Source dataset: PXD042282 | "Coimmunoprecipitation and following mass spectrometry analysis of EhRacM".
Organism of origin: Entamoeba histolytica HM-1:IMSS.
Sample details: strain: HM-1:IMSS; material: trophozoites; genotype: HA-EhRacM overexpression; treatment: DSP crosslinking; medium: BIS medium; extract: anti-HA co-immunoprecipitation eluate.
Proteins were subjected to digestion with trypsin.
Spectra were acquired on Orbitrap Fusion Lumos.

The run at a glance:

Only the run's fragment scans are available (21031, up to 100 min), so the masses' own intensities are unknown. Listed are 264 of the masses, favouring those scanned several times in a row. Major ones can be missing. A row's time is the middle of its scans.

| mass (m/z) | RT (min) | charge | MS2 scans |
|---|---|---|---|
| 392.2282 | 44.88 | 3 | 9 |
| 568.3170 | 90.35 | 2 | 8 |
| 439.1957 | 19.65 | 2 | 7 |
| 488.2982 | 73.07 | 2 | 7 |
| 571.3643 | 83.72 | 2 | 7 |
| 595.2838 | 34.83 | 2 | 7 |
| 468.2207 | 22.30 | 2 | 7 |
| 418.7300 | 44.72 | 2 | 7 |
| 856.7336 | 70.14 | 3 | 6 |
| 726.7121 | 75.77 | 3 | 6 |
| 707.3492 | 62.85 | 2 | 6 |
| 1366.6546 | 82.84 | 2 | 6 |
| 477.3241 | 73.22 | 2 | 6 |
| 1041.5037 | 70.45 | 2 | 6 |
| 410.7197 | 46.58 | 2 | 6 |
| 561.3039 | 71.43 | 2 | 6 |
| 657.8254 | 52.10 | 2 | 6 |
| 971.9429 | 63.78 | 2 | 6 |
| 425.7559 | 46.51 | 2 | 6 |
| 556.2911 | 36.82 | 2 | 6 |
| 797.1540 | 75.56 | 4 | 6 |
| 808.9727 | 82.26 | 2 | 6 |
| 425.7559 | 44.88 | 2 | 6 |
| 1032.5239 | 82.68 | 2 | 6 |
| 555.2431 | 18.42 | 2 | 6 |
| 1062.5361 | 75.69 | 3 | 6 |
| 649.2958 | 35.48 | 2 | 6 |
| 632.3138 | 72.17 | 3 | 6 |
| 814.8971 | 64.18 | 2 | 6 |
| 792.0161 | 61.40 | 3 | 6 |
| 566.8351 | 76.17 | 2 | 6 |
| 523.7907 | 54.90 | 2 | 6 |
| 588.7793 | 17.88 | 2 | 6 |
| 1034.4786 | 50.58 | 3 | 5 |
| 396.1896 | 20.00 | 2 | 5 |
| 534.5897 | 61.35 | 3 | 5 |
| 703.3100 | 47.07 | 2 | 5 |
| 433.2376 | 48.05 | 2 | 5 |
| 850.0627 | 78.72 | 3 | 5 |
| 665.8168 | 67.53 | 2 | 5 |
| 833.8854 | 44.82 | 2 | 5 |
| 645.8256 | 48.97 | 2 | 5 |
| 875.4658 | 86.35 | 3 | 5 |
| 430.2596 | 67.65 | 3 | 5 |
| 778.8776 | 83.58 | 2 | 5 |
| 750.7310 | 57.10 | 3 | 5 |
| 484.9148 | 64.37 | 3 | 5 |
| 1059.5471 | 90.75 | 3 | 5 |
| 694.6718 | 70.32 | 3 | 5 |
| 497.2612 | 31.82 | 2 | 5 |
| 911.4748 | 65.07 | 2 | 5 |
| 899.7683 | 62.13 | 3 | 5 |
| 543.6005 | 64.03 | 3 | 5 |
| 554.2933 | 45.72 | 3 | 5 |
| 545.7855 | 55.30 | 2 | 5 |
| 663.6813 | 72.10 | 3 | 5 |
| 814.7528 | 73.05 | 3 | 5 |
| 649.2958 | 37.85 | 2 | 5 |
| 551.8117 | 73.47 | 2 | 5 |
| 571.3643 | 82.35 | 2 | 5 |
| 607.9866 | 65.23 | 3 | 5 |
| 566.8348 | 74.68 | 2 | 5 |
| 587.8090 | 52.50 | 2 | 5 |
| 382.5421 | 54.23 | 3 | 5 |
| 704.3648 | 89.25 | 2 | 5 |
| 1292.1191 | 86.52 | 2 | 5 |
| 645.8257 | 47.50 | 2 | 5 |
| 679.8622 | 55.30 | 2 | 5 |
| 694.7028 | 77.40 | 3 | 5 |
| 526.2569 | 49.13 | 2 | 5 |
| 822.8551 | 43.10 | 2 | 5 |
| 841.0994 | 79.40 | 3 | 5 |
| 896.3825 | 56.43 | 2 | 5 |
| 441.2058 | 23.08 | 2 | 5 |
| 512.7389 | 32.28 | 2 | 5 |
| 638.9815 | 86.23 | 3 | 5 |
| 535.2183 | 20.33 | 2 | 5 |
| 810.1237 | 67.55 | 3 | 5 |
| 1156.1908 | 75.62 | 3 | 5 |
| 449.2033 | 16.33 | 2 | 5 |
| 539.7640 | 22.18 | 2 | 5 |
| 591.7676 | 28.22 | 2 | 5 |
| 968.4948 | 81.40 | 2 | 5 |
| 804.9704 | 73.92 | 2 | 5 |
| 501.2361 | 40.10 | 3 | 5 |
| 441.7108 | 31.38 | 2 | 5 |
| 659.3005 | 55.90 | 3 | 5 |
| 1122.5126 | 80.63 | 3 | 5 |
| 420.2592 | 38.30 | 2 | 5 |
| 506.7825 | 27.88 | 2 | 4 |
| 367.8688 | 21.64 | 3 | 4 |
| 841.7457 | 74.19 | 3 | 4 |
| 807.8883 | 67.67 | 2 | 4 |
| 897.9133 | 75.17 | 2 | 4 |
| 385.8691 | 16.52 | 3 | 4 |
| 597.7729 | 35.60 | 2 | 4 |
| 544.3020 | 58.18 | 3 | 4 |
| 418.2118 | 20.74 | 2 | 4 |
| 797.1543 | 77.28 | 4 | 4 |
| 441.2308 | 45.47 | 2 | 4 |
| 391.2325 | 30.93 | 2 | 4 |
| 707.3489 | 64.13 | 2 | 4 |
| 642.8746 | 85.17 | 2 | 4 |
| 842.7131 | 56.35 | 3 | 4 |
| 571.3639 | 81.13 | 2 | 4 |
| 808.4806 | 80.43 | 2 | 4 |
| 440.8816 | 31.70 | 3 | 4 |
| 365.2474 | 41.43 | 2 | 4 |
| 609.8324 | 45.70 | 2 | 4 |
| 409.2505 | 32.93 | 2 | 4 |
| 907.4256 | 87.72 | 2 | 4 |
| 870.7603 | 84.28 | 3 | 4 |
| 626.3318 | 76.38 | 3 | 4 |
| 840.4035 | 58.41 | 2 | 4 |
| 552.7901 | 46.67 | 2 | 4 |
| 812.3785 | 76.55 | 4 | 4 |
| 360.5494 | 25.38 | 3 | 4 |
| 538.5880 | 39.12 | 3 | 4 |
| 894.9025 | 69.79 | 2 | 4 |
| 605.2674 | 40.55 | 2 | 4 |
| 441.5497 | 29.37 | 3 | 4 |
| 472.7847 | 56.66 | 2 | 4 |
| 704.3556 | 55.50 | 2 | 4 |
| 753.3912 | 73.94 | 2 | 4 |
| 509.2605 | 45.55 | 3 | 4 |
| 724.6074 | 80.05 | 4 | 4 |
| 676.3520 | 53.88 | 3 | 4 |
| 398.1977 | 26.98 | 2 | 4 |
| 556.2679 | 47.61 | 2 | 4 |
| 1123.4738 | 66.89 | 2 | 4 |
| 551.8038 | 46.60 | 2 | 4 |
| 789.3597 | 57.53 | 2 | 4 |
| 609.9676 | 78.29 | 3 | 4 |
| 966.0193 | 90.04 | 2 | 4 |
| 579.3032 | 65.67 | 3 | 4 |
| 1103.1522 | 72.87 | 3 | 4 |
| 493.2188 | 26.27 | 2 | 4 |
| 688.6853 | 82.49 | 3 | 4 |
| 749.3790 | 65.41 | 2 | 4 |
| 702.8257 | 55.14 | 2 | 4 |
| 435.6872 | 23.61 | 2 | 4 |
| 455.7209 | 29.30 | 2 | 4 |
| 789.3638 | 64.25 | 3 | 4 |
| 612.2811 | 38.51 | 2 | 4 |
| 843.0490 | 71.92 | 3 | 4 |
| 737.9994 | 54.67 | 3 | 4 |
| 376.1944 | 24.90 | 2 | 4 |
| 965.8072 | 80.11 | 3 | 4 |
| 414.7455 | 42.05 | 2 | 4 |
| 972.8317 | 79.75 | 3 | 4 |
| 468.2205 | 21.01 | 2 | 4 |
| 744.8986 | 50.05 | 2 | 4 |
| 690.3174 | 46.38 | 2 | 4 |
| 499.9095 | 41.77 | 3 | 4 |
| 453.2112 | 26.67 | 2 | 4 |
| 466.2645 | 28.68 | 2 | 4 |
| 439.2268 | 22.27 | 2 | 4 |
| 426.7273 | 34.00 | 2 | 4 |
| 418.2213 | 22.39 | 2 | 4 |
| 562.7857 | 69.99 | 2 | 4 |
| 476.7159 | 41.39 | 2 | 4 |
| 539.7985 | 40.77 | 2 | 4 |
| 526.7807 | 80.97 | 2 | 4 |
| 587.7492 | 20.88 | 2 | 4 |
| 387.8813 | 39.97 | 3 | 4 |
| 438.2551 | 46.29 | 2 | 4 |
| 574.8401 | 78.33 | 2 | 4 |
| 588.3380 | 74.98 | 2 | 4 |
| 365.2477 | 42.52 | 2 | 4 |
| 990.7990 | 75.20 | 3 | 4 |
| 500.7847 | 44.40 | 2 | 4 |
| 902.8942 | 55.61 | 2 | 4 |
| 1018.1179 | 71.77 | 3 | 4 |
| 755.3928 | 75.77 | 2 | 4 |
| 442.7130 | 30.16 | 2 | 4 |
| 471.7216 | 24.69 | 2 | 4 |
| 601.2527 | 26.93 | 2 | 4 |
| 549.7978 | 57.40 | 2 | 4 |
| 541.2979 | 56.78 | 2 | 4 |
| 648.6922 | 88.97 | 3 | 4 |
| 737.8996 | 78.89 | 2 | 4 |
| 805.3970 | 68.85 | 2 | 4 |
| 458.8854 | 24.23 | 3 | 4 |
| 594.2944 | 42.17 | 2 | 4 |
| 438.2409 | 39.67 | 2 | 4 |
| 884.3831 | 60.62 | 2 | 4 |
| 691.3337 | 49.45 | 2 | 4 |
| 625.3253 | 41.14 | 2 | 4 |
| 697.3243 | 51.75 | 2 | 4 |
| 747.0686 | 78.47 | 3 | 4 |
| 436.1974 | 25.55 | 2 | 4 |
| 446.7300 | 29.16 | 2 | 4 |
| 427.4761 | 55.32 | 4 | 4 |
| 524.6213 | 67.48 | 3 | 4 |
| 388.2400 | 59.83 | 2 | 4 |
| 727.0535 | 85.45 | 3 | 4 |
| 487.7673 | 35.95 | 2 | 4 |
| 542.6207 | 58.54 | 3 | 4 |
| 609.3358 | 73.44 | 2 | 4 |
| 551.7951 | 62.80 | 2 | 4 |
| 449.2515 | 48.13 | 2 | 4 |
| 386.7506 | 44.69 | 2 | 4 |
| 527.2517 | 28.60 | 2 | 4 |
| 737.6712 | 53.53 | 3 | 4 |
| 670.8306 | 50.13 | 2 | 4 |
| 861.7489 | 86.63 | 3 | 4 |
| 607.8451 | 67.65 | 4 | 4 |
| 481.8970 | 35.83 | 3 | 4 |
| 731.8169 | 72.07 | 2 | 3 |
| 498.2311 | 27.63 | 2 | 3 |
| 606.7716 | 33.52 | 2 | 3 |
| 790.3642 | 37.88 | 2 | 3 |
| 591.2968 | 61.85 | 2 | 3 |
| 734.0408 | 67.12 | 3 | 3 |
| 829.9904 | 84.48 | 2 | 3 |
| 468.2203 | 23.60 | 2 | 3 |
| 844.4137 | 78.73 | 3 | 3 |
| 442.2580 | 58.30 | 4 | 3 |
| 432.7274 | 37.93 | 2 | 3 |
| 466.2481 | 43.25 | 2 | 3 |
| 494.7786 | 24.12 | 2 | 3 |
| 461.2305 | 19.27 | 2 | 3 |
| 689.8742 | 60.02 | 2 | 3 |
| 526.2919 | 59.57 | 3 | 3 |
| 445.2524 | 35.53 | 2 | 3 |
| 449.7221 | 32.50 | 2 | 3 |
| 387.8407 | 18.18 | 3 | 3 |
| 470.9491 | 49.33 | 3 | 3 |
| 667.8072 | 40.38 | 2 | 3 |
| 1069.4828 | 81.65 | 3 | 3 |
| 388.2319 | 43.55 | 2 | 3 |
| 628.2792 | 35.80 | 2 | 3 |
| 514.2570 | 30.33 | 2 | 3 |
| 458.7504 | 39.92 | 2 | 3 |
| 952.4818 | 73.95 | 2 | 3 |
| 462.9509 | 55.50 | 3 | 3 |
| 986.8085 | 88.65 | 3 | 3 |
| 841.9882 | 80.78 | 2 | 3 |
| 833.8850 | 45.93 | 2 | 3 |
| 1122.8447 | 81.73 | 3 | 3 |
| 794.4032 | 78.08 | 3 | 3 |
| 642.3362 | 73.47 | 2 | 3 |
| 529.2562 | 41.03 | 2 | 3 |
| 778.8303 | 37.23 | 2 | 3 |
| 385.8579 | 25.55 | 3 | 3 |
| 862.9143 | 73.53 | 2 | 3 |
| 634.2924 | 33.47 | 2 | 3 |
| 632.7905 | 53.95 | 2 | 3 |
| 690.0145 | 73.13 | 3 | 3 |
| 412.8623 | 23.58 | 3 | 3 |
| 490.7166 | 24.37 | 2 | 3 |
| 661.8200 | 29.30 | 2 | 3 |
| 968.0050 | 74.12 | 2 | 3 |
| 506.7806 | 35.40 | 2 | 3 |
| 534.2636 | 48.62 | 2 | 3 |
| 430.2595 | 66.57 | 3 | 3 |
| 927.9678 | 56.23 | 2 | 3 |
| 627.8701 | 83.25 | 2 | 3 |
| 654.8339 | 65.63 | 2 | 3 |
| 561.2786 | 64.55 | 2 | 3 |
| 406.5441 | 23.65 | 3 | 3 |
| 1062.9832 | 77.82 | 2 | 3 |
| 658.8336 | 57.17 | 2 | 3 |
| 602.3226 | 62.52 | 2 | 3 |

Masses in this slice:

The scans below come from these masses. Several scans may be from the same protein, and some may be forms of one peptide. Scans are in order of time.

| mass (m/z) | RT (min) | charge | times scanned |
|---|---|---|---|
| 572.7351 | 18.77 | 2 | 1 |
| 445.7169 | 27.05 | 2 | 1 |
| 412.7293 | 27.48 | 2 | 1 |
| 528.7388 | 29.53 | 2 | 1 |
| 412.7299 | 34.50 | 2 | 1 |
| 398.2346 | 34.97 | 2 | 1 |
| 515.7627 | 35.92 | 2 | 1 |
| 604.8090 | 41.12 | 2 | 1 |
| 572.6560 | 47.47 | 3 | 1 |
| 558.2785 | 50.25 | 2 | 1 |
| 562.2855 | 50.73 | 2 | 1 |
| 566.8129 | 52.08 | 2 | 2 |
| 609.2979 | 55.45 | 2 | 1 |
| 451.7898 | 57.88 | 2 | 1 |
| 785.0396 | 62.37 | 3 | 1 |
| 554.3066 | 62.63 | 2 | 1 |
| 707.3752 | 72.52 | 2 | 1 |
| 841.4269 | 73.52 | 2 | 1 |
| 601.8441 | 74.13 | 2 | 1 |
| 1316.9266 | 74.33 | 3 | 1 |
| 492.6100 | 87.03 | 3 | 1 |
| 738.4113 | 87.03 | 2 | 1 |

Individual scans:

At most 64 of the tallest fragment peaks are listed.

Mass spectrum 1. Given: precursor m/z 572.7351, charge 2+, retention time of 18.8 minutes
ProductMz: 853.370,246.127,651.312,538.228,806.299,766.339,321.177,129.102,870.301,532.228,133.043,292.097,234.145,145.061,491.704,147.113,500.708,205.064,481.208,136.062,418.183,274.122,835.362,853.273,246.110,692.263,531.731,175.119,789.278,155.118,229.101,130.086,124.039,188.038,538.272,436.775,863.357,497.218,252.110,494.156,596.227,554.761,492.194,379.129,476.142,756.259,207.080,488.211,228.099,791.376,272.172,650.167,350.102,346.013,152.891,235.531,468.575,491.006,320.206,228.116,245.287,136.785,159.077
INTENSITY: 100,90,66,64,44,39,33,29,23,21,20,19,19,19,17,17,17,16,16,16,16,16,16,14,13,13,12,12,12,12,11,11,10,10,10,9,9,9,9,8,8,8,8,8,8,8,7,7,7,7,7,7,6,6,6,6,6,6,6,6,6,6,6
Leading candidate: SGM[Oxidation]SDLGC[Carbamidomethyl]SSK
Match confidence: 99%
Source protein: Serine-threonine-isoleucine rich protein (EHI_098510, C4LXD1)
Explained peaks: 129.102 -> y1-H2O | 130.086 -> y1-NH3 | 133.043 -> imm(C(cam)) | 145.061 -> b2 | 147.113 -> y1 | 205.064 -> int(GM[Oxidation]) | 228.099 -> b3-CH4SO | 234.145 -> y2 | 292.097 -> b3 | 321.177 -> y3 | 350.102 -> int(M[Oxidation]SD) | 379.129 -> b4 | 418.183 -> y8-H2O^2 | 476.142 -> b5-H2O | 481.208 -> y4 | 491.704 -> y9-H2O^2 | 492.194 -> y9-NH3^2 | 494.156 -> b5 | 500.708 -> y9^2 | 538.228 -> y5 | 651.312 -> y6 | 766.339 -> y7 | 835.362 -> y8-H2O | 853.370 -> y8

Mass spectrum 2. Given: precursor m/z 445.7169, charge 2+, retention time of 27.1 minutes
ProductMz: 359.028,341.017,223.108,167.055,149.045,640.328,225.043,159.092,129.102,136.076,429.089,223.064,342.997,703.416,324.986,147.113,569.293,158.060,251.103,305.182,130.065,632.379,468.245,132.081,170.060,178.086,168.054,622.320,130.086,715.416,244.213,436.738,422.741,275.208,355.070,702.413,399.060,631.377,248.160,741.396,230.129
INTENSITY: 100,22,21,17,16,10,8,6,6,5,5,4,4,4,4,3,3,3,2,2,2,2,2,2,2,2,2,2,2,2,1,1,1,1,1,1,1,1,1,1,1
Leading candidate: SYATYGTK
Match confidence: 99%
Source protein: Serine-threonine-isoleucine rich protein (EHI_098510, C4LXD1)
Explained peaks: 129.102 -> y1-H2O | 130.086 -> y1-NH3 | 136.076 -> imm(Y) | 147.113 -> y1 | 223.108 -> a2 | 248.160 -> y2 | 251.103 -> b2 | 305.182 -> y3 | 468.245 -> y4 | 569.293 -> y5 | 622.320 -> y6-H2O | 640.328 -> y6

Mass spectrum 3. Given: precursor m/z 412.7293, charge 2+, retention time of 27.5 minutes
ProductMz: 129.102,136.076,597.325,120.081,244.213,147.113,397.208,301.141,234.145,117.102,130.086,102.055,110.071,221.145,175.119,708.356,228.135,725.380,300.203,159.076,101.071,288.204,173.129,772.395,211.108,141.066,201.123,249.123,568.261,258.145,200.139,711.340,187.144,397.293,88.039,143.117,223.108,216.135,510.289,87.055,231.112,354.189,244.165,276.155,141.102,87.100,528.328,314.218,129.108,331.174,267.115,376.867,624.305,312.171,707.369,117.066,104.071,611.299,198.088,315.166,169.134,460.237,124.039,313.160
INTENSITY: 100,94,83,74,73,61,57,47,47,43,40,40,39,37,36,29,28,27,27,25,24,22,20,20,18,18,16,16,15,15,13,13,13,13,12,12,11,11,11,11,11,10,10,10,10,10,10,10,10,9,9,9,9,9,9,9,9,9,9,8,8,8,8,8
Leading candidate: VQSIYSK
Match confidence: 90%
Explained peaks: 101.071 -> imm(Q) | 129.102 -> y1-H2O | 130.086 -> y1-NH3 | 136.076 -> imm(Y) | 147.113 -> y1 | 200.139 -> a2 | 211.108 -> b2-NH3 | 216.135 -> y2-H2O | 228.135 -> b2 | 234.145 -> y2 | 315.166 -> b3 | 354.189 -> y6-H2O^2 | 397.208 -> y3 | 510.289 -> y4 | 597.325 -> y5 | 707.369 -> y6-H2O | 708.356 -> y6-NH3 | 725.380 -> y6

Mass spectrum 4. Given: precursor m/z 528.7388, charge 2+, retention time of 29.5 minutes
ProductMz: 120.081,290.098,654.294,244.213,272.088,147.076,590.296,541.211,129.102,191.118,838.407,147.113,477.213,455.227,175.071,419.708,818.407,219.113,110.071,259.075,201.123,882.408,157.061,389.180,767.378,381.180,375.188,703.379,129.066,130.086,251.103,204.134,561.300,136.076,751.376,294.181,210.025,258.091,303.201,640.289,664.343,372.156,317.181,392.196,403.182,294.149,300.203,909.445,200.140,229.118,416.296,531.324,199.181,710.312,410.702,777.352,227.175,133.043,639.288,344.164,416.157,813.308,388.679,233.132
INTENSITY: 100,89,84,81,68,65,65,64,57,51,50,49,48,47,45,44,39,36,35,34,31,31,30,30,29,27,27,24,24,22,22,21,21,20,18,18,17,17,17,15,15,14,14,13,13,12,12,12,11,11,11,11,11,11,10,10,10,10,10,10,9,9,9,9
Leading candidate: SSDIIC[Carbamidomethyl]SM[Oxidation]K
Match confidence: 99%
Source protein: Serine-threonine-isoleucine rich protein (EHI_098510, C4LXD1)
Explained peaks: 129.102 -> y1-H2O | 130.086 -> y1-NH3 | 133.043 -> imm(C(cam)) | 147.076 -> a2 | 147.113 -> y1 | 157.061 -> b2-H2O | 175.071 -> b2 | 272.088 -> b3-H2O | 290.098 -> b3 | 294.149 -> y2 | 317.181 -> y3-CH4SO | 375.188 -> y6-H2O^2 | 381.180 -> y3 | 403.182 -> b4 | 477.213 -> y4-CH4SO | 541.211 -> y4 | 590.296 -> y5-CH4SO | 654.294 -> y5 | 703.379 -> y6-CH4SO | 767.378 -> y6 | 818.407 -> y7-CH4SO | 882.408 -> y7

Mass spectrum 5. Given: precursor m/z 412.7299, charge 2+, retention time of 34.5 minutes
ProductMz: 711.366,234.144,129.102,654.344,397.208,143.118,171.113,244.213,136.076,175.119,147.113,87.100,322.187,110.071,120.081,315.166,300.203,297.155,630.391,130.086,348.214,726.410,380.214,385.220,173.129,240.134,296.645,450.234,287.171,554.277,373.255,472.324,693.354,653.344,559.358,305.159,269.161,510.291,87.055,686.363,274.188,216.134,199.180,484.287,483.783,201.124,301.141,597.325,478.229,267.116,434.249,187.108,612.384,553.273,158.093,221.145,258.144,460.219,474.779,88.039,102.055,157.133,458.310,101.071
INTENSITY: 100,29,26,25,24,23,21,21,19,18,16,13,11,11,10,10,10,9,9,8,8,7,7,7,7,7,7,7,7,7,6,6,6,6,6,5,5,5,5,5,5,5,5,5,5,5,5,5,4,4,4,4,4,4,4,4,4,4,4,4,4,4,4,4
Leading candidate: LGGSLYSK
Match confidence: 99%
Source protein: Serine-threonine-isoleucine rich protein (EHI_098510, C4LXD1)
Explained peaks: 129.102 -> y1-H2O | 130.086 -> y1-NH3 | 136.076 -> imm(Y) | 143.118 -> a2 | 147.113 -> y1 | 171.113 -> b2 | 173.129 -> int(SL-CO) | 201.124 -> int(SL) | 216.134 -> y2-H2O | 234.144 -> y2 | 240.134 -> int(GSL-H2O) | 258.144 -> int(GSL) | 287.171 -> a4 | 297.155 -> b4-H2O | 315.166 -> b4 | 397.208 -> y3 | 510.291 -> y4 | 597.325 -> y5 | 654.344 -> y6 | 693.354 -> y7-H2O | 711.366 -> y7

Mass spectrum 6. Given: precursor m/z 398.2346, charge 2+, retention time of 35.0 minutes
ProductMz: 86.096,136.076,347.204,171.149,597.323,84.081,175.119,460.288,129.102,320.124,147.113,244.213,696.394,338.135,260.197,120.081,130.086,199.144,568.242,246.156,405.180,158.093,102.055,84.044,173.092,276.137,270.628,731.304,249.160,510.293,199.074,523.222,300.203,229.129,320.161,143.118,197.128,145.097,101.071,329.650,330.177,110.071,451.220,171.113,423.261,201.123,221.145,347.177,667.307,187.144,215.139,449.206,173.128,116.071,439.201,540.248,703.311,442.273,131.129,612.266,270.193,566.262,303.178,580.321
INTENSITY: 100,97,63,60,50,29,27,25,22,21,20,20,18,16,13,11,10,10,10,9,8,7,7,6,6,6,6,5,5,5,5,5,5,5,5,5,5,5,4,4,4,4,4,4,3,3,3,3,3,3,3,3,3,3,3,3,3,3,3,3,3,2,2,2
Leading candidate: VVSSYIK
Match confidence: 99%
Source protein: Serine-threonine-isoleucine rich protein (EHI_098510, C4LXD1)
Explained peaks: 84.081 -> imm(K-NH3) | 86.096 -> imm(L/I) | 129.102 -> y1-H2O | 130.086 -> y1-NH3 | 136.076 -> imm(Y) | 147.113 -> y1 | 171.149 -> a2 | 199.144 -> b2 | 260.197 -> y2 | 320.124 -> int(SSY-H2O) | 338.135 -> int(SSY) | 423.261 -> y3 | 451.220 -> int(SSYI) | 510.293 -> y4 | 597.323 -> y5 | 696.394 -> y6
Further peaks fit a co-eluting peptide: M[Oxidation]KEYYITAR, 3+, precursor 397.53. Ions: 175.119 -> y1 | 246.156 -> y2 | 276.137 -> b2 | 347.204 -> y3 | 405.180 -> b3 | 460.288 -> y4 | 568.242 -> b4 | 731.304 -> b5

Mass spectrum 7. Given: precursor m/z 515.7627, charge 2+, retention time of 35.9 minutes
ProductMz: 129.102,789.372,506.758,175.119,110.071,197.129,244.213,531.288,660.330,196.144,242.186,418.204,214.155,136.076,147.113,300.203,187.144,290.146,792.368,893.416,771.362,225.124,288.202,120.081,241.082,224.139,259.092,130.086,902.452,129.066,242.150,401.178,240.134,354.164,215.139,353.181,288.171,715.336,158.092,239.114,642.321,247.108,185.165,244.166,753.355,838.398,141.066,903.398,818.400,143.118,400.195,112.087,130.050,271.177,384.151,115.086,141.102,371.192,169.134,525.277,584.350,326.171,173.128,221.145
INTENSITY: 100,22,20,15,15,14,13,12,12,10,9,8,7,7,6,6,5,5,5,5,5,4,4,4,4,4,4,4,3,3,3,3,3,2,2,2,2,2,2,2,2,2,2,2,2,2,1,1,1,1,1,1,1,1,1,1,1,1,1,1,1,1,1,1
Leading candidate: QLEELQDR
Match confidence: 99%
Source protein: Uncharacterized protein (EHI_021430, C4M057)
Explained peaks: 112.087 -> imm(R-NH3) | 158.092 -> y1-NH3 | 175.119 -> y1 | 214.155 -> a2 | 224.139 -> b2-H2O | 225.124 -> b2-NH3 | 242.150 -> b2 | 290.146 -> y2 | 353.181 -> b3-H2O | 354.164 -> b3-NH3 | 371.192 -> b3 | 400.195 -> y3-H2O | 401.178 -> y3-NH3 | 418.204 -> y3 | 506.758 -> precursor-H2O^2 | 531.288 -> y4 | 642.321 -> y5-H2O | 660.330 -> y5 | 771.362 -> y6-H2O | 789.372 -> y6 | 838.398 -> b7-H2O | 902.452 -> y7

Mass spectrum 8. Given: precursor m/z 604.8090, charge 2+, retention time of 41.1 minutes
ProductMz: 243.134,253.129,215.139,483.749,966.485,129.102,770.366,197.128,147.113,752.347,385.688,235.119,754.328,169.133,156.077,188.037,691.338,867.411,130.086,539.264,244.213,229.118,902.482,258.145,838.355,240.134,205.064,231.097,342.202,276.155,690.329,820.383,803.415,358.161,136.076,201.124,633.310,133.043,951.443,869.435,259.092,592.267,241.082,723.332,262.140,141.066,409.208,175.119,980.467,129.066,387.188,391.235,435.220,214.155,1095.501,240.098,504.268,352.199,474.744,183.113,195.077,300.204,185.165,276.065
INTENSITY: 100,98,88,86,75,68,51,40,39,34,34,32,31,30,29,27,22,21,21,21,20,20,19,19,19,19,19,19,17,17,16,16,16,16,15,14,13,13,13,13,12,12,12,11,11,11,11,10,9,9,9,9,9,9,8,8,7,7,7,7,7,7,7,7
Leading candidate: IEVITTEEM[Oxidation]K
Match confidence: 85%
Source protein: Serine-threonine-isoleucine rich protein (EHI_098510, C4LXD1)
Explained peaks: 129.102 -> y1-H2O | 130.086 -> y1-NH3 | 147.113 -> y1 | 215.139 -> a2 | 243.134 -> b2 | 342.202 -> b3 | 474.744 -> y8-H2O^2 | 483.749 -> y8^2 | 539.264 -> y9-H2O^2 | 690.329 -> y6-CH4SO | 754.328 -> y6 | 803.415 -> y7-CH4SO | 867.411 -> y7 | 902.482 -> y8-CH4SO | 966.485 -> y8
Further peaks fit a co-eluting peptide: EEIDNAEFDK, 2+, precursor 605.27. Ions: 259.092 -> b2 | 262.140 -> y2 | 409.208 -> y3 | 723.332 -> y6 | 838.355 -> y7 | 951.443 -> y8

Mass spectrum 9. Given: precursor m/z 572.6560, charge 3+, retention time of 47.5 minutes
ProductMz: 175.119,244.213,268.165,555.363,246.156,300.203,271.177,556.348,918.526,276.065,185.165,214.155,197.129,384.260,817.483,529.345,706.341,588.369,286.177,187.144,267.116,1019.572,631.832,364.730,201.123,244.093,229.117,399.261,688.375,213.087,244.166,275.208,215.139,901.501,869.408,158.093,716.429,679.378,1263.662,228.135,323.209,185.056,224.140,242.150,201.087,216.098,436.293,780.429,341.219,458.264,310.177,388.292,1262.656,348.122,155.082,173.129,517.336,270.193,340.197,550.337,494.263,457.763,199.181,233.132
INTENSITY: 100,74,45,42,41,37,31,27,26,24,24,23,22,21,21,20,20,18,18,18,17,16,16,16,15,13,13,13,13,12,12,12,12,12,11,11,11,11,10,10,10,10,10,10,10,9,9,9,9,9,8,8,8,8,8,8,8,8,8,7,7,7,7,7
Leading candidate: QLVINETTTQAELKK
Match confidence: 99%
Source protein: Uncharacterized protein (EHI_021430, C4M057)
Explained peaks: 214.155 -> a2 | 224.140 -> b2-H2O | 242.150 -> b2 | 275.208 -> y2 | 286.177 -> y5-NH3^2 | 323.209 -> b3-H2O | 341.219 -> b3 | 388.292 -> y3 | 436.293 -> b4-H2O | 517.336 -> y4 | 550.337 -> b5-H2O | 588.369 -> y5 | 631.832 -> y11^2 | 679.378 -> b6-H2O | 688.375 -> y12^2 | 716.429 -> y6 | 780.429 -> b7-H2O | 817.483 -> y7 | 901.501 -> y8-NH3 | 918.526 -> y8 | 1019.572 -> y9 | 1262.656 -> y11 | 1263.662 -> y11 13C

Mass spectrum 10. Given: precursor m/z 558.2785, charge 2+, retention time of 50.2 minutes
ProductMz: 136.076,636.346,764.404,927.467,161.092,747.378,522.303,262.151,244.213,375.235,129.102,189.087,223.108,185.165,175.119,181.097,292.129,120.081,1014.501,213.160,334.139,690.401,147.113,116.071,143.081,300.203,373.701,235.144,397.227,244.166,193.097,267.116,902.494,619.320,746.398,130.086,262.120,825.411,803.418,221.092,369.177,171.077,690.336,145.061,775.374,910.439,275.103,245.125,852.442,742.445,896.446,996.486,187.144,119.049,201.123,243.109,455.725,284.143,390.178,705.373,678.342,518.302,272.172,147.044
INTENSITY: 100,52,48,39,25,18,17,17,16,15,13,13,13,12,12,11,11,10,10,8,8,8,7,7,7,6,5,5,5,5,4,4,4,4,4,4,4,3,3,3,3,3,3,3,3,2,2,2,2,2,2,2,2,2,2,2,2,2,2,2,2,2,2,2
Leading candidate: TSYQNFISR
Match confidence: 99%
Source protein: Serine-threonine-isoleucine rich protein (EHI_098510, C4LXD1)
Explained peaks: 120.081 -> imm(F) | 136.076 -> imm(Y) | 161.092 -> a2 | 171.077 -> b2-H2O | 175.119 -> y1 | 189.087 -> b2 | 201.123 -> int(IS) | 243.109 -> int(QN) | 245.125 -> y2-NH3 | 262.120 -> int(NF) | 262.151 -> y2 | 292.129 -> int(YQ) | 334.139 -> b3-H2O | 373.701 -> y6-H2O^2 | 375.235 -> y3 | 390.178 -> int(QNF) | 455.725 -> y7-NH3^2 | 522.303 -> y4 | 619.320 -> y5-NH3 | 636.346 -> y5 | 746.398 -> y6-H2O | 747.378 -> y6-NH3 | 764.404 -> y6 | 910.439 -> y7-NH3 | 927.467 -> y7 | 996.486 -> y8-H2O | 1014.501 -> y8

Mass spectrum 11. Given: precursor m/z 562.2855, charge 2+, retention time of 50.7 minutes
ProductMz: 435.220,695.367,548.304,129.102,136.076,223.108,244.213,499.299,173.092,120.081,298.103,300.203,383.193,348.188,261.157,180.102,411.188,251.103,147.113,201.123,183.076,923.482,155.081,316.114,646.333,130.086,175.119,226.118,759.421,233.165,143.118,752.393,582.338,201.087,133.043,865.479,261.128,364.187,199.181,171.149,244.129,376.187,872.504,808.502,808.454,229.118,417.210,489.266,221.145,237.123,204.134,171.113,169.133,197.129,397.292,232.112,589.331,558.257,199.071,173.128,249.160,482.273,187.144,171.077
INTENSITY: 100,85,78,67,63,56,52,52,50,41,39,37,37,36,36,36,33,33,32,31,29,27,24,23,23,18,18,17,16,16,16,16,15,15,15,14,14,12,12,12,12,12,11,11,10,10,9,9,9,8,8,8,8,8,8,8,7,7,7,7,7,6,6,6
Leading candidate: EADLFISSNK
Match confidence: 99%
Source protein: Serine-threonine-isoleucine rich protein (EHI_098510, C4LXD1)
Explained peaks: 120.081 -> imm(F) | 129.102 -> y1-H2O | 130.086 -> y1-NH3 | 147.113 -> y1 | 173.092 -> a2 | 173.128 -> int(IS-CO) | 183.076 -> b2-H2O | 201.087 -> b2 | 201.123 -> int(IS) | 229.118 -> int(DL) | 244.129 -> y2-NH3 | 261.157 -> y2 | 298.103 -> b3-H2O | 316.114 -> b3 | 348.188 -> y3 | 376.187 -> int(DLF) | 411.188 -> b4-H2O | 417.210 -> y4-H2O | 435.220 -> y4 | 548.304 -> y5 | 558.257 -> b5-H2O | 695.367 -> y6 | 808.454 -> y7 | 923.482 -> y8

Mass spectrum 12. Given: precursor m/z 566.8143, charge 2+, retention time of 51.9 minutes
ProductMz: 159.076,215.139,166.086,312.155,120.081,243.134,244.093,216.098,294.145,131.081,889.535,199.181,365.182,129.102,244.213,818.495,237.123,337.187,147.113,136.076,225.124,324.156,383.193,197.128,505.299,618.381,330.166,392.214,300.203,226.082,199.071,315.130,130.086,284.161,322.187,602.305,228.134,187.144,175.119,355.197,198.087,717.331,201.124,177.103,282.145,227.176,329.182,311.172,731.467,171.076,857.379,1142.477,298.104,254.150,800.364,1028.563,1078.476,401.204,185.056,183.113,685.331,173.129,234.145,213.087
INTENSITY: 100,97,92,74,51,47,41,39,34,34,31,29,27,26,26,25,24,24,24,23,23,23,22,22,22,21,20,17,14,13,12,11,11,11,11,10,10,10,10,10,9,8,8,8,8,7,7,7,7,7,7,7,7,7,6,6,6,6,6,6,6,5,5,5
Leading candidate: NEASIILGTSK
Match confidence: 99%
Source protein: Serine-threonine-isoleucine rich protein (EHI_098510, C4LXD1)
Explained peaks: 129.102 -> y1-H2O | 130.086 -> y1-NH3 | 147.113 -> y1 | 216.098 -> a2 | 226.082 -> b2-H2O | 234.145 -> y2 | 244.093 -> b2 | 298.104 -> b3-NH3 | 315.130 -> b3 | 392.214 -> y4 | 401.204 -> int(EASI) | 505.299 -> y5 | 618.381 -> y6 | 731.467 -> y7 | 818.495 -> y8 | 889.535 -> y9

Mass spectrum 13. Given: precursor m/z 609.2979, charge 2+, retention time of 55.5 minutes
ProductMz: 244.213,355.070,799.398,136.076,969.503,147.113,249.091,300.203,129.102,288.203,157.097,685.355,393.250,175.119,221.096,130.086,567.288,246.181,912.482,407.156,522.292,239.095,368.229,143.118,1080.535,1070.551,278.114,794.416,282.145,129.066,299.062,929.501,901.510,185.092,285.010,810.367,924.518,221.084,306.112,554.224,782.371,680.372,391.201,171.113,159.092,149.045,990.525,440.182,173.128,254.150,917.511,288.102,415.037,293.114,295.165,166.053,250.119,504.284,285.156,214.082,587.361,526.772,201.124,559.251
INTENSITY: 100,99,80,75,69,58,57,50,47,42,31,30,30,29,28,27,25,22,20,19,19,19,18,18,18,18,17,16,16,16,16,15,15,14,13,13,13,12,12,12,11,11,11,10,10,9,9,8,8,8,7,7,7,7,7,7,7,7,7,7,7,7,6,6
Leading candidate: M[Oxidation]TGINYEFVK
Match confidence: 99%
Source protein: Serine-threonine-isoleucine rich protein (EHI_098510, C4LXD1)
Explained peaks: 129.102 -> y1-H2O | 130.086 -> y1-NH3 | 136.076 -> imm(Y) | 143.118 -> int(GI-CO) | 147.113 -> y1 | 171.113 -> int(GI) | 185.092 -> b2-CH4SO | 221.096 -> a2 | 246.181 -> y2 | 249.091 -> b2 | 278.114 -> a3 | 285.156 -> int(GIN) | 288.102 -> b3-H2O | 293.114 -> int(YE) | 306.112 -> b3 | 391.201 -> y6-H2O^2 | 393.250 -> y3 | 407.156 -> int(NYE) | 440.182 -> int(YEF) | 504.284 -> y4-H2O | 522.292 -> y4 | 526.772 -> y9-H2O^2 | 554.224 -> int(NYEF) | 685.355 -> y5 | 782.371 -> y6-NH3 | 799.398 -> y6 | 912.482 -> y7 | 969.503 -> y8 | 1070.551 -> y9

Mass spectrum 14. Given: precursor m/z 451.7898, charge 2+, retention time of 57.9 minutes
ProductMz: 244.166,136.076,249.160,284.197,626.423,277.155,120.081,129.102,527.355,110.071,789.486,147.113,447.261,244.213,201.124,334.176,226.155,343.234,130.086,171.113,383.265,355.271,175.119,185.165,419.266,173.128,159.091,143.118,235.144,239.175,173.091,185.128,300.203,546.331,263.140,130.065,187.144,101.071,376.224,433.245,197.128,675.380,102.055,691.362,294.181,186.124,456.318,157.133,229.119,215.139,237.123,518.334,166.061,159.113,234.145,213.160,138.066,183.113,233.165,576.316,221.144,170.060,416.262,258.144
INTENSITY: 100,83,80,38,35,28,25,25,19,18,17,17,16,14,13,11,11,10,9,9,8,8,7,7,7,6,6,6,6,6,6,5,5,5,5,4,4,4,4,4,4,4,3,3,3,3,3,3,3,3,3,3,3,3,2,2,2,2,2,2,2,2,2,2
Leading candidate: IYVALVPK
Match confidence: 99%
Source protein: Serine-threonine-isoleucine rich protein (EHI_098510, C4LXD1)
Explained peaks: 129.102 -> y1-H2O | 130.086 -> y1-NH3 | 136.076 -> imm(Y) | 143.118 -> int(VA-CO) | 147.113 -> y1 | 157.133 -> int(AL-CO) | 171.113 -> int(VA) | 185.128 -> int(AL) | 185.165 -> int(LV-CO) | 197.128 -> int(VP) | 213.160 -> int(LV) | 226.155 -> y2-H2O | 235.144 -> int(YV-CO) | 244.166 -> y2 | 249.160 -> a2 | 263.140 -> int(YV) | 277.155 -> b2 | 284.197 -> int(VAL) | 334.176 -> int(YVA) | 343.234 -> y3 | 376.224 -> b3 | 383.265 -> int(VALV) | 419.266 -> a4 | 447.261 -> b4 | 456.318 -> y4 | 527.355 -> y5 | 626.423 -> y6 | 789.486 -> y7

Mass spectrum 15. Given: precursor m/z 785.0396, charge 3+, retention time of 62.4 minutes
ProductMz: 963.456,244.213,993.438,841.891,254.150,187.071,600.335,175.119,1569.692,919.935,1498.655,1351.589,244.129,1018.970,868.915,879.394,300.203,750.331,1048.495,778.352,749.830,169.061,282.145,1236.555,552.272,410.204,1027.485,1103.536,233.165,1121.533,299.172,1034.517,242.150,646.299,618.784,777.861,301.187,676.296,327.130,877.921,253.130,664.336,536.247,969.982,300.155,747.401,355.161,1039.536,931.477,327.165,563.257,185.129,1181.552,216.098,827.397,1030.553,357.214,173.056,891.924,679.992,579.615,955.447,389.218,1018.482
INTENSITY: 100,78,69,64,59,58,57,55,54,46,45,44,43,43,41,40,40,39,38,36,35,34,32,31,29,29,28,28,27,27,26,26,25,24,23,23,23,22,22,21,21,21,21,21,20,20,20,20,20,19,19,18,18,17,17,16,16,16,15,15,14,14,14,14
Leading candidate: EGIQSGVIAFDDKNTNTSWDR
Match confidence: 99%
Source protein: Serine-threonine-isoleucine rich protein (EHI_098510, C4LXD1)
Explained peaks: 169.061 -> b2-H2O | 175.119 -> y1 | 185.129 -> int(IA) | 187.071 -> b2 | 216.098 -> int(QS) | 242.150 -> int(IQ) | 244.129 -> int(DK) | 282.145 -> b3-H2O | 299.172 -> int(GIQ) | 300.155 -> b3 | 357.214 -> int(SGVI) | 410.204 -> b4-H2O | 563.257 -> y4 | 618.784 -> y10^2 | 646.299 -> y5-H2O | 676.296 -> y11^2 | 749.830 -> y12^2 | 778.352 -> y6 | 841.891 -> y14^2 | 879.394 -> y7 | 919.935 -> y16^2 | 963.456 -> y17^2 | 993.438 -> y8 | 1018.482 -> y18-H2O^2 | 1018.970 -> y18-NH3^2 | 1027.485 -> y18^2 | 1121.533 -> y9 | 1236.555 -> y10 | 1351.589 -> y11 | 1498.655 -> y12 | 1569.692 -> y13
Further peaks fit a co-eluting peptide: FEAGHAHNAIPSHANVTIAVPNDIAEAVM[Oxidation]K, 4+, precursor 785.89. Ions: 664.336 -> y6 | 750.331 -> b7 | 1048.495 -> b10 | 1103.536 -> y10

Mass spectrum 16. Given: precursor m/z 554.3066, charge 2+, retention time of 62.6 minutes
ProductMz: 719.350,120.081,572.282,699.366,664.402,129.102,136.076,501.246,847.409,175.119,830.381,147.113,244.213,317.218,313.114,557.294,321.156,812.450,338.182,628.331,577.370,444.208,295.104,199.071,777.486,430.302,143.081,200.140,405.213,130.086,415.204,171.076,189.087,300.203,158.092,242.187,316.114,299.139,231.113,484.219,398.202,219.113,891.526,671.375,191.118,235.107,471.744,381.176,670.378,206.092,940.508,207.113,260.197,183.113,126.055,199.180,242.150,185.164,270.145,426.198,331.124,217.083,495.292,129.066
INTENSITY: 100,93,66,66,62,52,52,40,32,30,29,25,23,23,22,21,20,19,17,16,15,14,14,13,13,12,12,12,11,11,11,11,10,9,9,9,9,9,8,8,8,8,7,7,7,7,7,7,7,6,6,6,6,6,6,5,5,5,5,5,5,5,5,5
Leading candidate: ESNISFIGIK
Match confidence: 99%
Source protein: Serine-threonine-isoleucine rich protein (EHI_098510, C4LXD1)
Explained peaks: 120.081 -> imm(F) | 129.102 -> y1-H2O | 130.086 -> y1-NH3 | 147.113 -> y1 | 189.087 -> a2 | 199.071 -> b2-H2O | 217.083 -> b2 | 242.187 -> y2-H2O | 260.197 -> y2 | 313.114 -> b3-H2O | 317.218 -> y3 | 331.124 -> b3 | 405.213 -> int(SFIG) | 426.198 -> b4-H2O | 430.302 -> y4 | 444.208 -> b4 | 577.370 -> y5 | 664.402 -> y6 | 777.486 -> y7 | 891.526 -> y8
Further peaks fit a co-eluting peptide: AALKEDALQFAYYR, 3+, precursor 553.62. Ions: 143.081 -> b2 | 175.119 -> y1 | 338.182 -> y2 | 501.246 -> y3 | 572.282 -> y4 | 628.331 -> b6 | 699.366 -> b7 | 719.350 -> y5 | 812.450 -> b8 | 847.409 -> y6 | 940.508 -> b9

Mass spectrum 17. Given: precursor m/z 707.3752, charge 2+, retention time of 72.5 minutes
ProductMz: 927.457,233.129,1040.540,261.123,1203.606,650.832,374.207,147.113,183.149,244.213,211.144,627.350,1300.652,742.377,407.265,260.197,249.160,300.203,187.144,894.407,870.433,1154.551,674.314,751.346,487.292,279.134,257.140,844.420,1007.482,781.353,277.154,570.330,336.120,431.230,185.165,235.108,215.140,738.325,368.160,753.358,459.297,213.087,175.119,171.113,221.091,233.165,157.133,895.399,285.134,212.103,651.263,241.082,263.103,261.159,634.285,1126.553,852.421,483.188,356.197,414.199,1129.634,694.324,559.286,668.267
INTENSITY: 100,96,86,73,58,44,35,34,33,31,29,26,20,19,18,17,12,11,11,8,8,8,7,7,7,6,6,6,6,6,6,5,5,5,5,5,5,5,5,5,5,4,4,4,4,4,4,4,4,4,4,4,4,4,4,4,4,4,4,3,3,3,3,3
Leading candidate: IPYLGQDGYFLK
Match confidence: 99%
Source protein: Uncharacterized protein (EHI_021430, C4M057)
Explained peaks: 147.113 -> y1 | 171.113 -> int(LG) | 183.149 -> a2 | 211.144 -> b2 | 221.091 -> int(GY) | 233.129 -> int(PY-CO) | 233.165 -> int(FL-CO) | 249.160 -> int(YL-CO) | 260.197 -> y2 | 261.123 -> int(PY) | 261.159 -> int(FL) | 277.154 -> int(YL) | 336.120 -> int(DGY) | 356.197 -> b3-H2O | 368.160 -> int(GYF) | 374.207 -> b3 | 407.265 -> y3 | 414.199 -> int(LGQD) | 431.230 -> int(PYLG) | 459.297 -> a4 | 483.188 -> int(DGYF) | 487.292 -> b4 | 559.286 -> int(PYLGQ) | 570.330 -> y4 | 627.350 -> y5 | 650.832 -> y11^2 | 674.314 -> int(PYLGQD) | 742.377 -> y6 | 844.420 -> b8 | 852.421 -> y7-H2O | 870.433 -> y7 | 927.457 -> y8 | 1007.482 -> b9 | 1040.540 -> y9 | 1126.553 -> a10 | 1154.551 -> b10 | 1203.606 -> y10 | 1300.652 -> y11

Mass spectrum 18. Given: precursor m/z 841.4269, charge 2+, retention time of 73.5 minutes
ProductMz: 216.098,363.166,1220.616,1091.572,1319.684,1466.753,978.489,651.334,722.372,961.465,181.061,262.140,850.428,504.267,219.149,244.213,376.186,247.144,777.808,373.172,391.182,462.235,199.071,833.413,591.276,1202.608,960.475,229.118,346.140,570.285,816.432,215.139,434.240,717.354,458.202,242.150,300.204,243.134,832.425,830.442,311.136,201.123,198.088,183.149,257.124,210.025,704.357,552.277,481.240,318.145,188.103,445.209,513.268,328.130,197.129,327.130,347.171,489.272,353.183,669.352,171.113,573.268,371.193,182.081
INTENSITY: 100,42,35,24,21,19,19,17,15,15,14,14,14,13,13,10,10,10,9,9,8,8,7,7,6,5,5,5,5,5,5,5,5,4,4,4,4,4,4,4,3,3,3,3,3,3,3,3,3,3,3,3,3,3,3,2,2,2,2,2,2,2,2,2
Leading candidate: SQFVEIQQAFLEDK
Match confidence: 99%
Source protein: Uncharacterized protein (EHI_021430, C4M057)
Explained peaks: 188.103 -> a2 | 198.088 -> b2-H2O | 199.071 -> b2-NH3 | 201.123 -> int(VE-CO) | 215.139 -> int(EI-CO) | 216.098 -> b2 | 219.149 -> int(FV-CO) | 229.118 -> int(VE) | 242.150 -> int(IQ) | 243.134 -> int(EI) | 247.144 -> int(FV) | 257.124 -> int(QQ) | 262.140 -> y2 | 346.140 -> b3-NH3 | 347.171 -> int(QAF) | 353.183 -> int(EIQ-H2O) | 363.166 -> b3 | 371.193 -> int(EIQ) | 373.172 -> y3-H2O | 376.186 -> int(FVE) | 391.182 -> y3 | 434.240 -> a4 | 445.209 -> b4-NH3 | 462.235 -> b4 | 481.240 -> y8-NH3^2 | 489.272 -> int(FVEI) | 504.267 -> y4 | 573.268 -> b5-H2O | 591.276 -> b5 | 651.334 -> y5 | 704.357 -> b6 | 722.372 -> y6 | 832.425 -> b7 | 850.428 -> y7 | 960.475 -> b8 | 961.465 -> y8-NH3 | 978.489 -> y8 | 1091.572 -> y9 | 1202.608 -> y10-H2O | 1220.616 -> y10 | 1319.684 -> y11 | 1466.753 -> y12

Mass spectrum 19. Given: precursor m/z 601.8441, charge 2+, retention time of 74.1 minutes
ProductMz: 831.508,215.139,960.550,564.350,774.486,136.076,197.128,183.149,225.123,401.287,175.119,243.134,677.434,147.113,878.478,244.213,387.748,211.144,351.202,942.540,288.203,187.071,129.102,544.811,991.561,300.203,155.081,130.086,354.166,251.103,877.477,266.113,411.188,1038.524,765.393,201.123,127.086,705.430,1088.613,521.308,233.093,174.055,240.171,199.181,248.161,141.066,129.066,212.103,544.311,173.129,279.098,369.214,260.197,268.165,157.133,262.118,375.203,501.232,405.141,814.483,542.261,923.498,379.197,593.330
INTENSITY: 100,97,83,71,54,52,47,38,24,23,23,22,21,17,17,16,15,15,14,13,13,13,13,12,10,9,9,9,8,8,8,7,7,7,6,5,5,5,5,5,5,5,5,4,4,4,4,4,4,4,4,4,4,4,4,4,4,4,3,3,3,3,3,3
Leading candidate: ELEGPIYLLR
Match confidence: 99%
Source protein: Serine-threonine-isoleucine rich protein (EHI_098510, C4LXD1)
Explained peaks: 127.086 -> int(GP-CO) | 136.076 -> imm(Y) | 155.081 -> int(GP) | 175.119 -> y1 | 183.149 -> int(PI-CO) | 187.071 -> int(EG) | 211.144 -> int(PI) | 215.139 -> a2 | 225.123 -> b2-H2O | 243.134 -> b2 | 268.165 -> int(GPI) | 288.203 -> y2 | 354.166 -> b3-H2O | 387.748 -> y6^2 | 401.287 -> y3 | 411.188 -> b4-H2O | 564.350 -> y4 | 593.330 -> precursor-NH3^2 | 677.434 -> y5 | 774.486 -> y6 | 814.483 -> y7-NH3 | 831.508 -> y7 | 942.540 -> y8-H2O | 960.550 -> y8

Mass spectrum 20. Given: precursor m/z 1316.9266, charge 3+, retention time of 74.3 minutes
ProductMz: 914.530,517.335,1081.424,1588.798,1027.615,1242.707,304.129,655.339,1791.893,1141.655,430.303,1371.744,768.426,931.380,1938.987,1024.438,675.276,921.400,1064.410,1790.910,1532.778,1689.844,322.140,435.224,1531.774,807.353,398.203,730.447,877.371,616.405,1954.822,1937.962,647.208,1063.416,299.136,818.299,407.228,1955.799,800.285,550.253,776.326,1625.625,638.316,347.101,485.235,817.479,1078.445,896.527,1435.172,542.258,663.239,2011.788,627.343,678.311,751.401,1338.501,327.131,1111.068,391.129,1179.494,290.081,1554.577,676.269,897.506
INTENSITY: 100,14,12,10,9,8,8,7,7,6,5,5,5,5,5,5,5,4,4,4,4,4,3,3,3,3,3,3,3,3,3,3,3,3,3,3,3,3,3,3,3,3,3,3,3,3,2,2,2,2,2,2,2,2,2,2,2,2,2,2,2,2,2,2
Leading candidate: ASYIDQENC[Carbamidomethyl]PC[Carbamidomethyl]SEAGSEIFTTGC[Carbamidomethyl]ETNIPSNVSGIIK
Match confidence: 99%
Source protein: Serine-threonine-isoleucine rich protein (EHI_098510, C4LXD1)
Explained peaks: 290.081 -> int(C[Carbamidomethyl]E) | 299.136 -> int(PSN) | 304.129 -> b3-H2O | 322.140 -> b3 | 347.101 -> int(GC[Carbamidomethyl]E) | 391.129 -> int(C[Carbamidomethyl]ET) | 398.203 -> int(PSNV) | 407.228 -> a4 | 430.303 -> y4 | 435.224 -> b4 | 485.235 -> int(PSNVS) | 517.335 -> y5 | 542.258 -> int(PSNVSG) | 550.253 -> b5 | 616.405 -> y6 | 678.311 -> b6 | 730.447 -> y7 | 807.353 -> b7 | 817.479 -> y8 | 896.527 -> y9-H2O | 897.506 -> y9-NH3 | 914.530 -> y9 | 921.400 -> b8 | 1027.615 -> y10 | 1063.416 -> b9-H2O | 1064.410 -> b9-NH3 | 1081.424 -> b9 | 1141.655 -> y11 | 1242.707 -> y12 | 1338.501 -> b11 | 1371.744 -> y13 | 1531.774 -> y14 | 1532.778 -> y14 13C | 1554.577 -> b13 | 1588.798 -> y15 | 1625.625 -> b14 | 1689.844 -> y16 | 1790.910 -> y17 | 1937.962 -> y18 | 2011.788 -> b18

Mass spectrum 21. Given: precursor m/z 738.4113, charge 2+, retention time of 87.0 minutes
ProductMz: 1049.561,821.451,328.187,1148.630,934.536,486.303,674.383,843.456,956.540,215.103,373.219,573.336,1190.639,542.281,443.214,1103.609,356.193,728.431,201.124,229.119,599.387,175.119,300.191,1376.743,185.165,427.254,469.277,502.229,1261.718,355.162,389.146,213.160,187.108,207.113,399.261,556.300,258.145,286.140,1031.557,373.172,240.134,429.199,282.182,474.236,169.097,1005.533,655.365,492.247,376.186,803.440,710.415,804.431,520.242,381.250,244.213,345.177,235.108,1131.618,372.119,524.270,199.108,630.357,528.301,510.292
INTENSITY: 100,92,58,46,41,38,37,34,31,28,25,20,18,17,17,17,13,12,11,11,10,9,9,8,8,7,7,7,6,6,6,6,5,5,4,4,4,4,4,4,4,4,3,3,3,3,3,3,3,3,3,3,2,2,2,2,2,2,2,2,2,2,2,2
Leading candidate: VDIVDIFTSLPTR
Match confidence: 99%
Source protein: Serine-threonine-isoleucine rich protein (EHI_098510, C4LXD1)
Explained peaks: 175.119 -> y1 | 185.165 -> int(IV-CO) | 187.108 -> a2 | 199.108 -> int(PT) | 201.124 -> int(SL) | 213.160 -> int(IV) | 215.103 -> b2 | 229.119 -> int(DI) | 300.191 -> a3 | 328.187 -> b3 | 356.193 -> y3-NH3 | 373.219 -> y3 | 376.186 -> int(DIF) | 399.261 -> a4 | 427.254 -> b4 | 443.214 -> int(DIVD) | 469.277 -> y4-NH3 | 486.303 -> y4 | 524.270 -> b5-H2O | 542.281 -> b5 | 573.336 -> y5 | 655.365 -> b6 | 674.383 -> y6 | 803.440 -> y7-H2O | 804.431 -> y7-NH3 | 821.451 -> y7 | 934.536 -> y8 | 1031.557 -> y9-H2O | 1049.561 -> y9 | 1148.630 -> y10 | 1261.718 -> y11 | 1376.743 -> y12

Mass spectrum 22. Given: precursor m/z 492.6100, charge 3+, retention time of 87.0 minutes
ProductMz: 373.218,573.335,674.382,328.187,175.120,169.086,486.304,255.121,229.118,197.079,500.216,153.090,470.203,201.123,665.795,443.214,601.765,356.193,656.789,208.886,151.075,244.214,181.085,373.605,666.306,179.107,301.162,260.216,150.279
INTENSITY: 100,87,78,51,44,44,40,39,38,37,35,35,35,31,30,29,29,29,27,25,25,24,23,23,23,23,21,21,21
Same neutral mass as scan 21, in a different charge state and at about the same time. Shared peaks include scan 21's b3, y1, y3, y4, y5 and y6.
Leading candidate: VDIVDIFTSLPTR
Match confidence: 99%
Source protein: Serine-threonine-isoleucine rich protein (EHI_098510, C4LXD1)
Explained peaks: 175.120 -> y1 | 201.123 -> int(SL) | 229.118 -> int(DI) | 328.187 -> b3 | 356.193 -> y3-NH3 | 373.218 -> y3 | 443.214 -> int(DIVD) | 486.304 -> y4 | 573.335 -> y5 | 674.382 -> y6

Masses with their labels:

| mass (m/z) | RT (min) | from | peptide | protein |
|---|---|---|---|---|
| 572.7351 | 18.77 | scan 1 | SGM[Oxidation]SDLGC[Carbamidomethyl]SSK | Serine-threonine-isoleucine rich protein (C4LXD1) |
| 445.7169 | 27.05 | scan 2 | SYATYGTK | Serine-threonine-isoleucine rich protein (C4LXD1) |
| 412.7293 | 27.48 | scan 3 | VQSIYSK | - |
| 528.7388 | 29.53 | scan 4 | SSDIIC[Carbamidomethyl]SM[Oxidation]K | Serine-threonine-isoleucine rich protein (C4LXD1) |
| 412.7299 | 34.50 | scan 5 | LGGSLYSK | Serine-threonine-isoleucine rich protein (C4LXD1) |
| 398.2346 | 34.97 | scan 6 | VVSSYIK | Serine-threonine-isoleucine rich protein (C4LXD1) |
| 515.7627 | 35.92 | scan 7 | QLEELQDR | Uncharacterized protein (C4M057) |
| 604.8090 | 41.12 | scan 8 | IEVITTEEM[Oxidation]K | Serine-threonine-isoleucine rich protein (C4LXD1) |
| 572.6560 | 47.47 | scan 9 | QLVINETTTQAELKK | Uncharacterized protein (C4M057) |
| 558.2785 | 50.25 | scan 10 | TSYQNFISR | Serine-threonine-isoleucine rich protein (C4LXD1) |
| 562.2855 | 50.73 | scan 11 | EADLFISSNK | Serine-threonine-isoleucine rich protein (C4LXD1) |
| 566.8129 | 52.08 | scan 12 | NEASIILGTSK | Serine-threonine-isoleucine rich protein (C4LXD1) |
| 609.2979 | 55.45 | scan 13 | M[Oxidation]TGINYEFVK | Serine-threonine-isoleucine rich protein (C4LXD1) |
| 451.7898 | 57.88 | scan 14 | IYVALVPK | Serine-threonine-isoleucine rich protein (C4LXD1) |
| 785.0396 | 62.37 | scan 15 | EGIQSGVIAFDDKNTNTSWDR | Serine-threonine-isoleucine rich protein (C4LXD1) |
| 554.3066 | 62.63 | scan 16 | ESNISFIGIK | Serine-threonine-isoleucine rich protein (C4LXD1) |
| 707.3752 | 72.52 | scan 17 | IPYLGQDGYFLK | Uncharacterized protein (C4M057) |
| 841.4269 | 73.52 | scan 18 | SQFVEIQQAFLEDK | Uncharacterized protein (C4M057) |
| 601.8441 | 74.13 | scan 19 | ELEGPIYLLR | Serine-threonine-isoleucine rich protein (C4LXD1) |
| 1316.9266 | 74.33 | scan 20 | ASYIDQENC[Carbamidomethyl]PC[Carbamidomethyl]SEAGSEIFTTGC[Carbamidomethyl]ETNIPSNVSGIIK | Serine-threonine-isoleucine rich protein (C4LXD1) |
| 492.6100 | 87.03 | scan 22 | VDIVDIFTSLPTR | Serine-threonine-isoleucine rich protein (C4LXD1) |
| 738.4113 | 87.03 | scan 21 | VDIVDIFTSLPTR | Serine-threonine-isoleucine rich protein (C4LXD1) |

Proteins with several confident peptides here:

- Scans 1, 2, 4, 5, 6, 8, 10, 11, 12, 13, 14, 15, 16, 19, 20, 21 and 22: 16 peptides of Serine-threonine-isoleucine rich protein (EHI_098510, C4LXD1). These scans cover residues 985-995, 1030-1065, 1110-1122, 1147-1157, 1179-1198, 1202-1209, 1241-1247, 1276-1283, 1287-1295, 1297-1317, 1339-1348, 1399-1408, 1530-1548 and 1581-1588 of its 1725 residues.
- Scans 7, 9, 17 and 18: 4 peptides of Uncharacterized protein (EHI_021430, C4M057). These scans cover residues 14-27, 59-66, 169-183 and 271-282 of its 364 residues.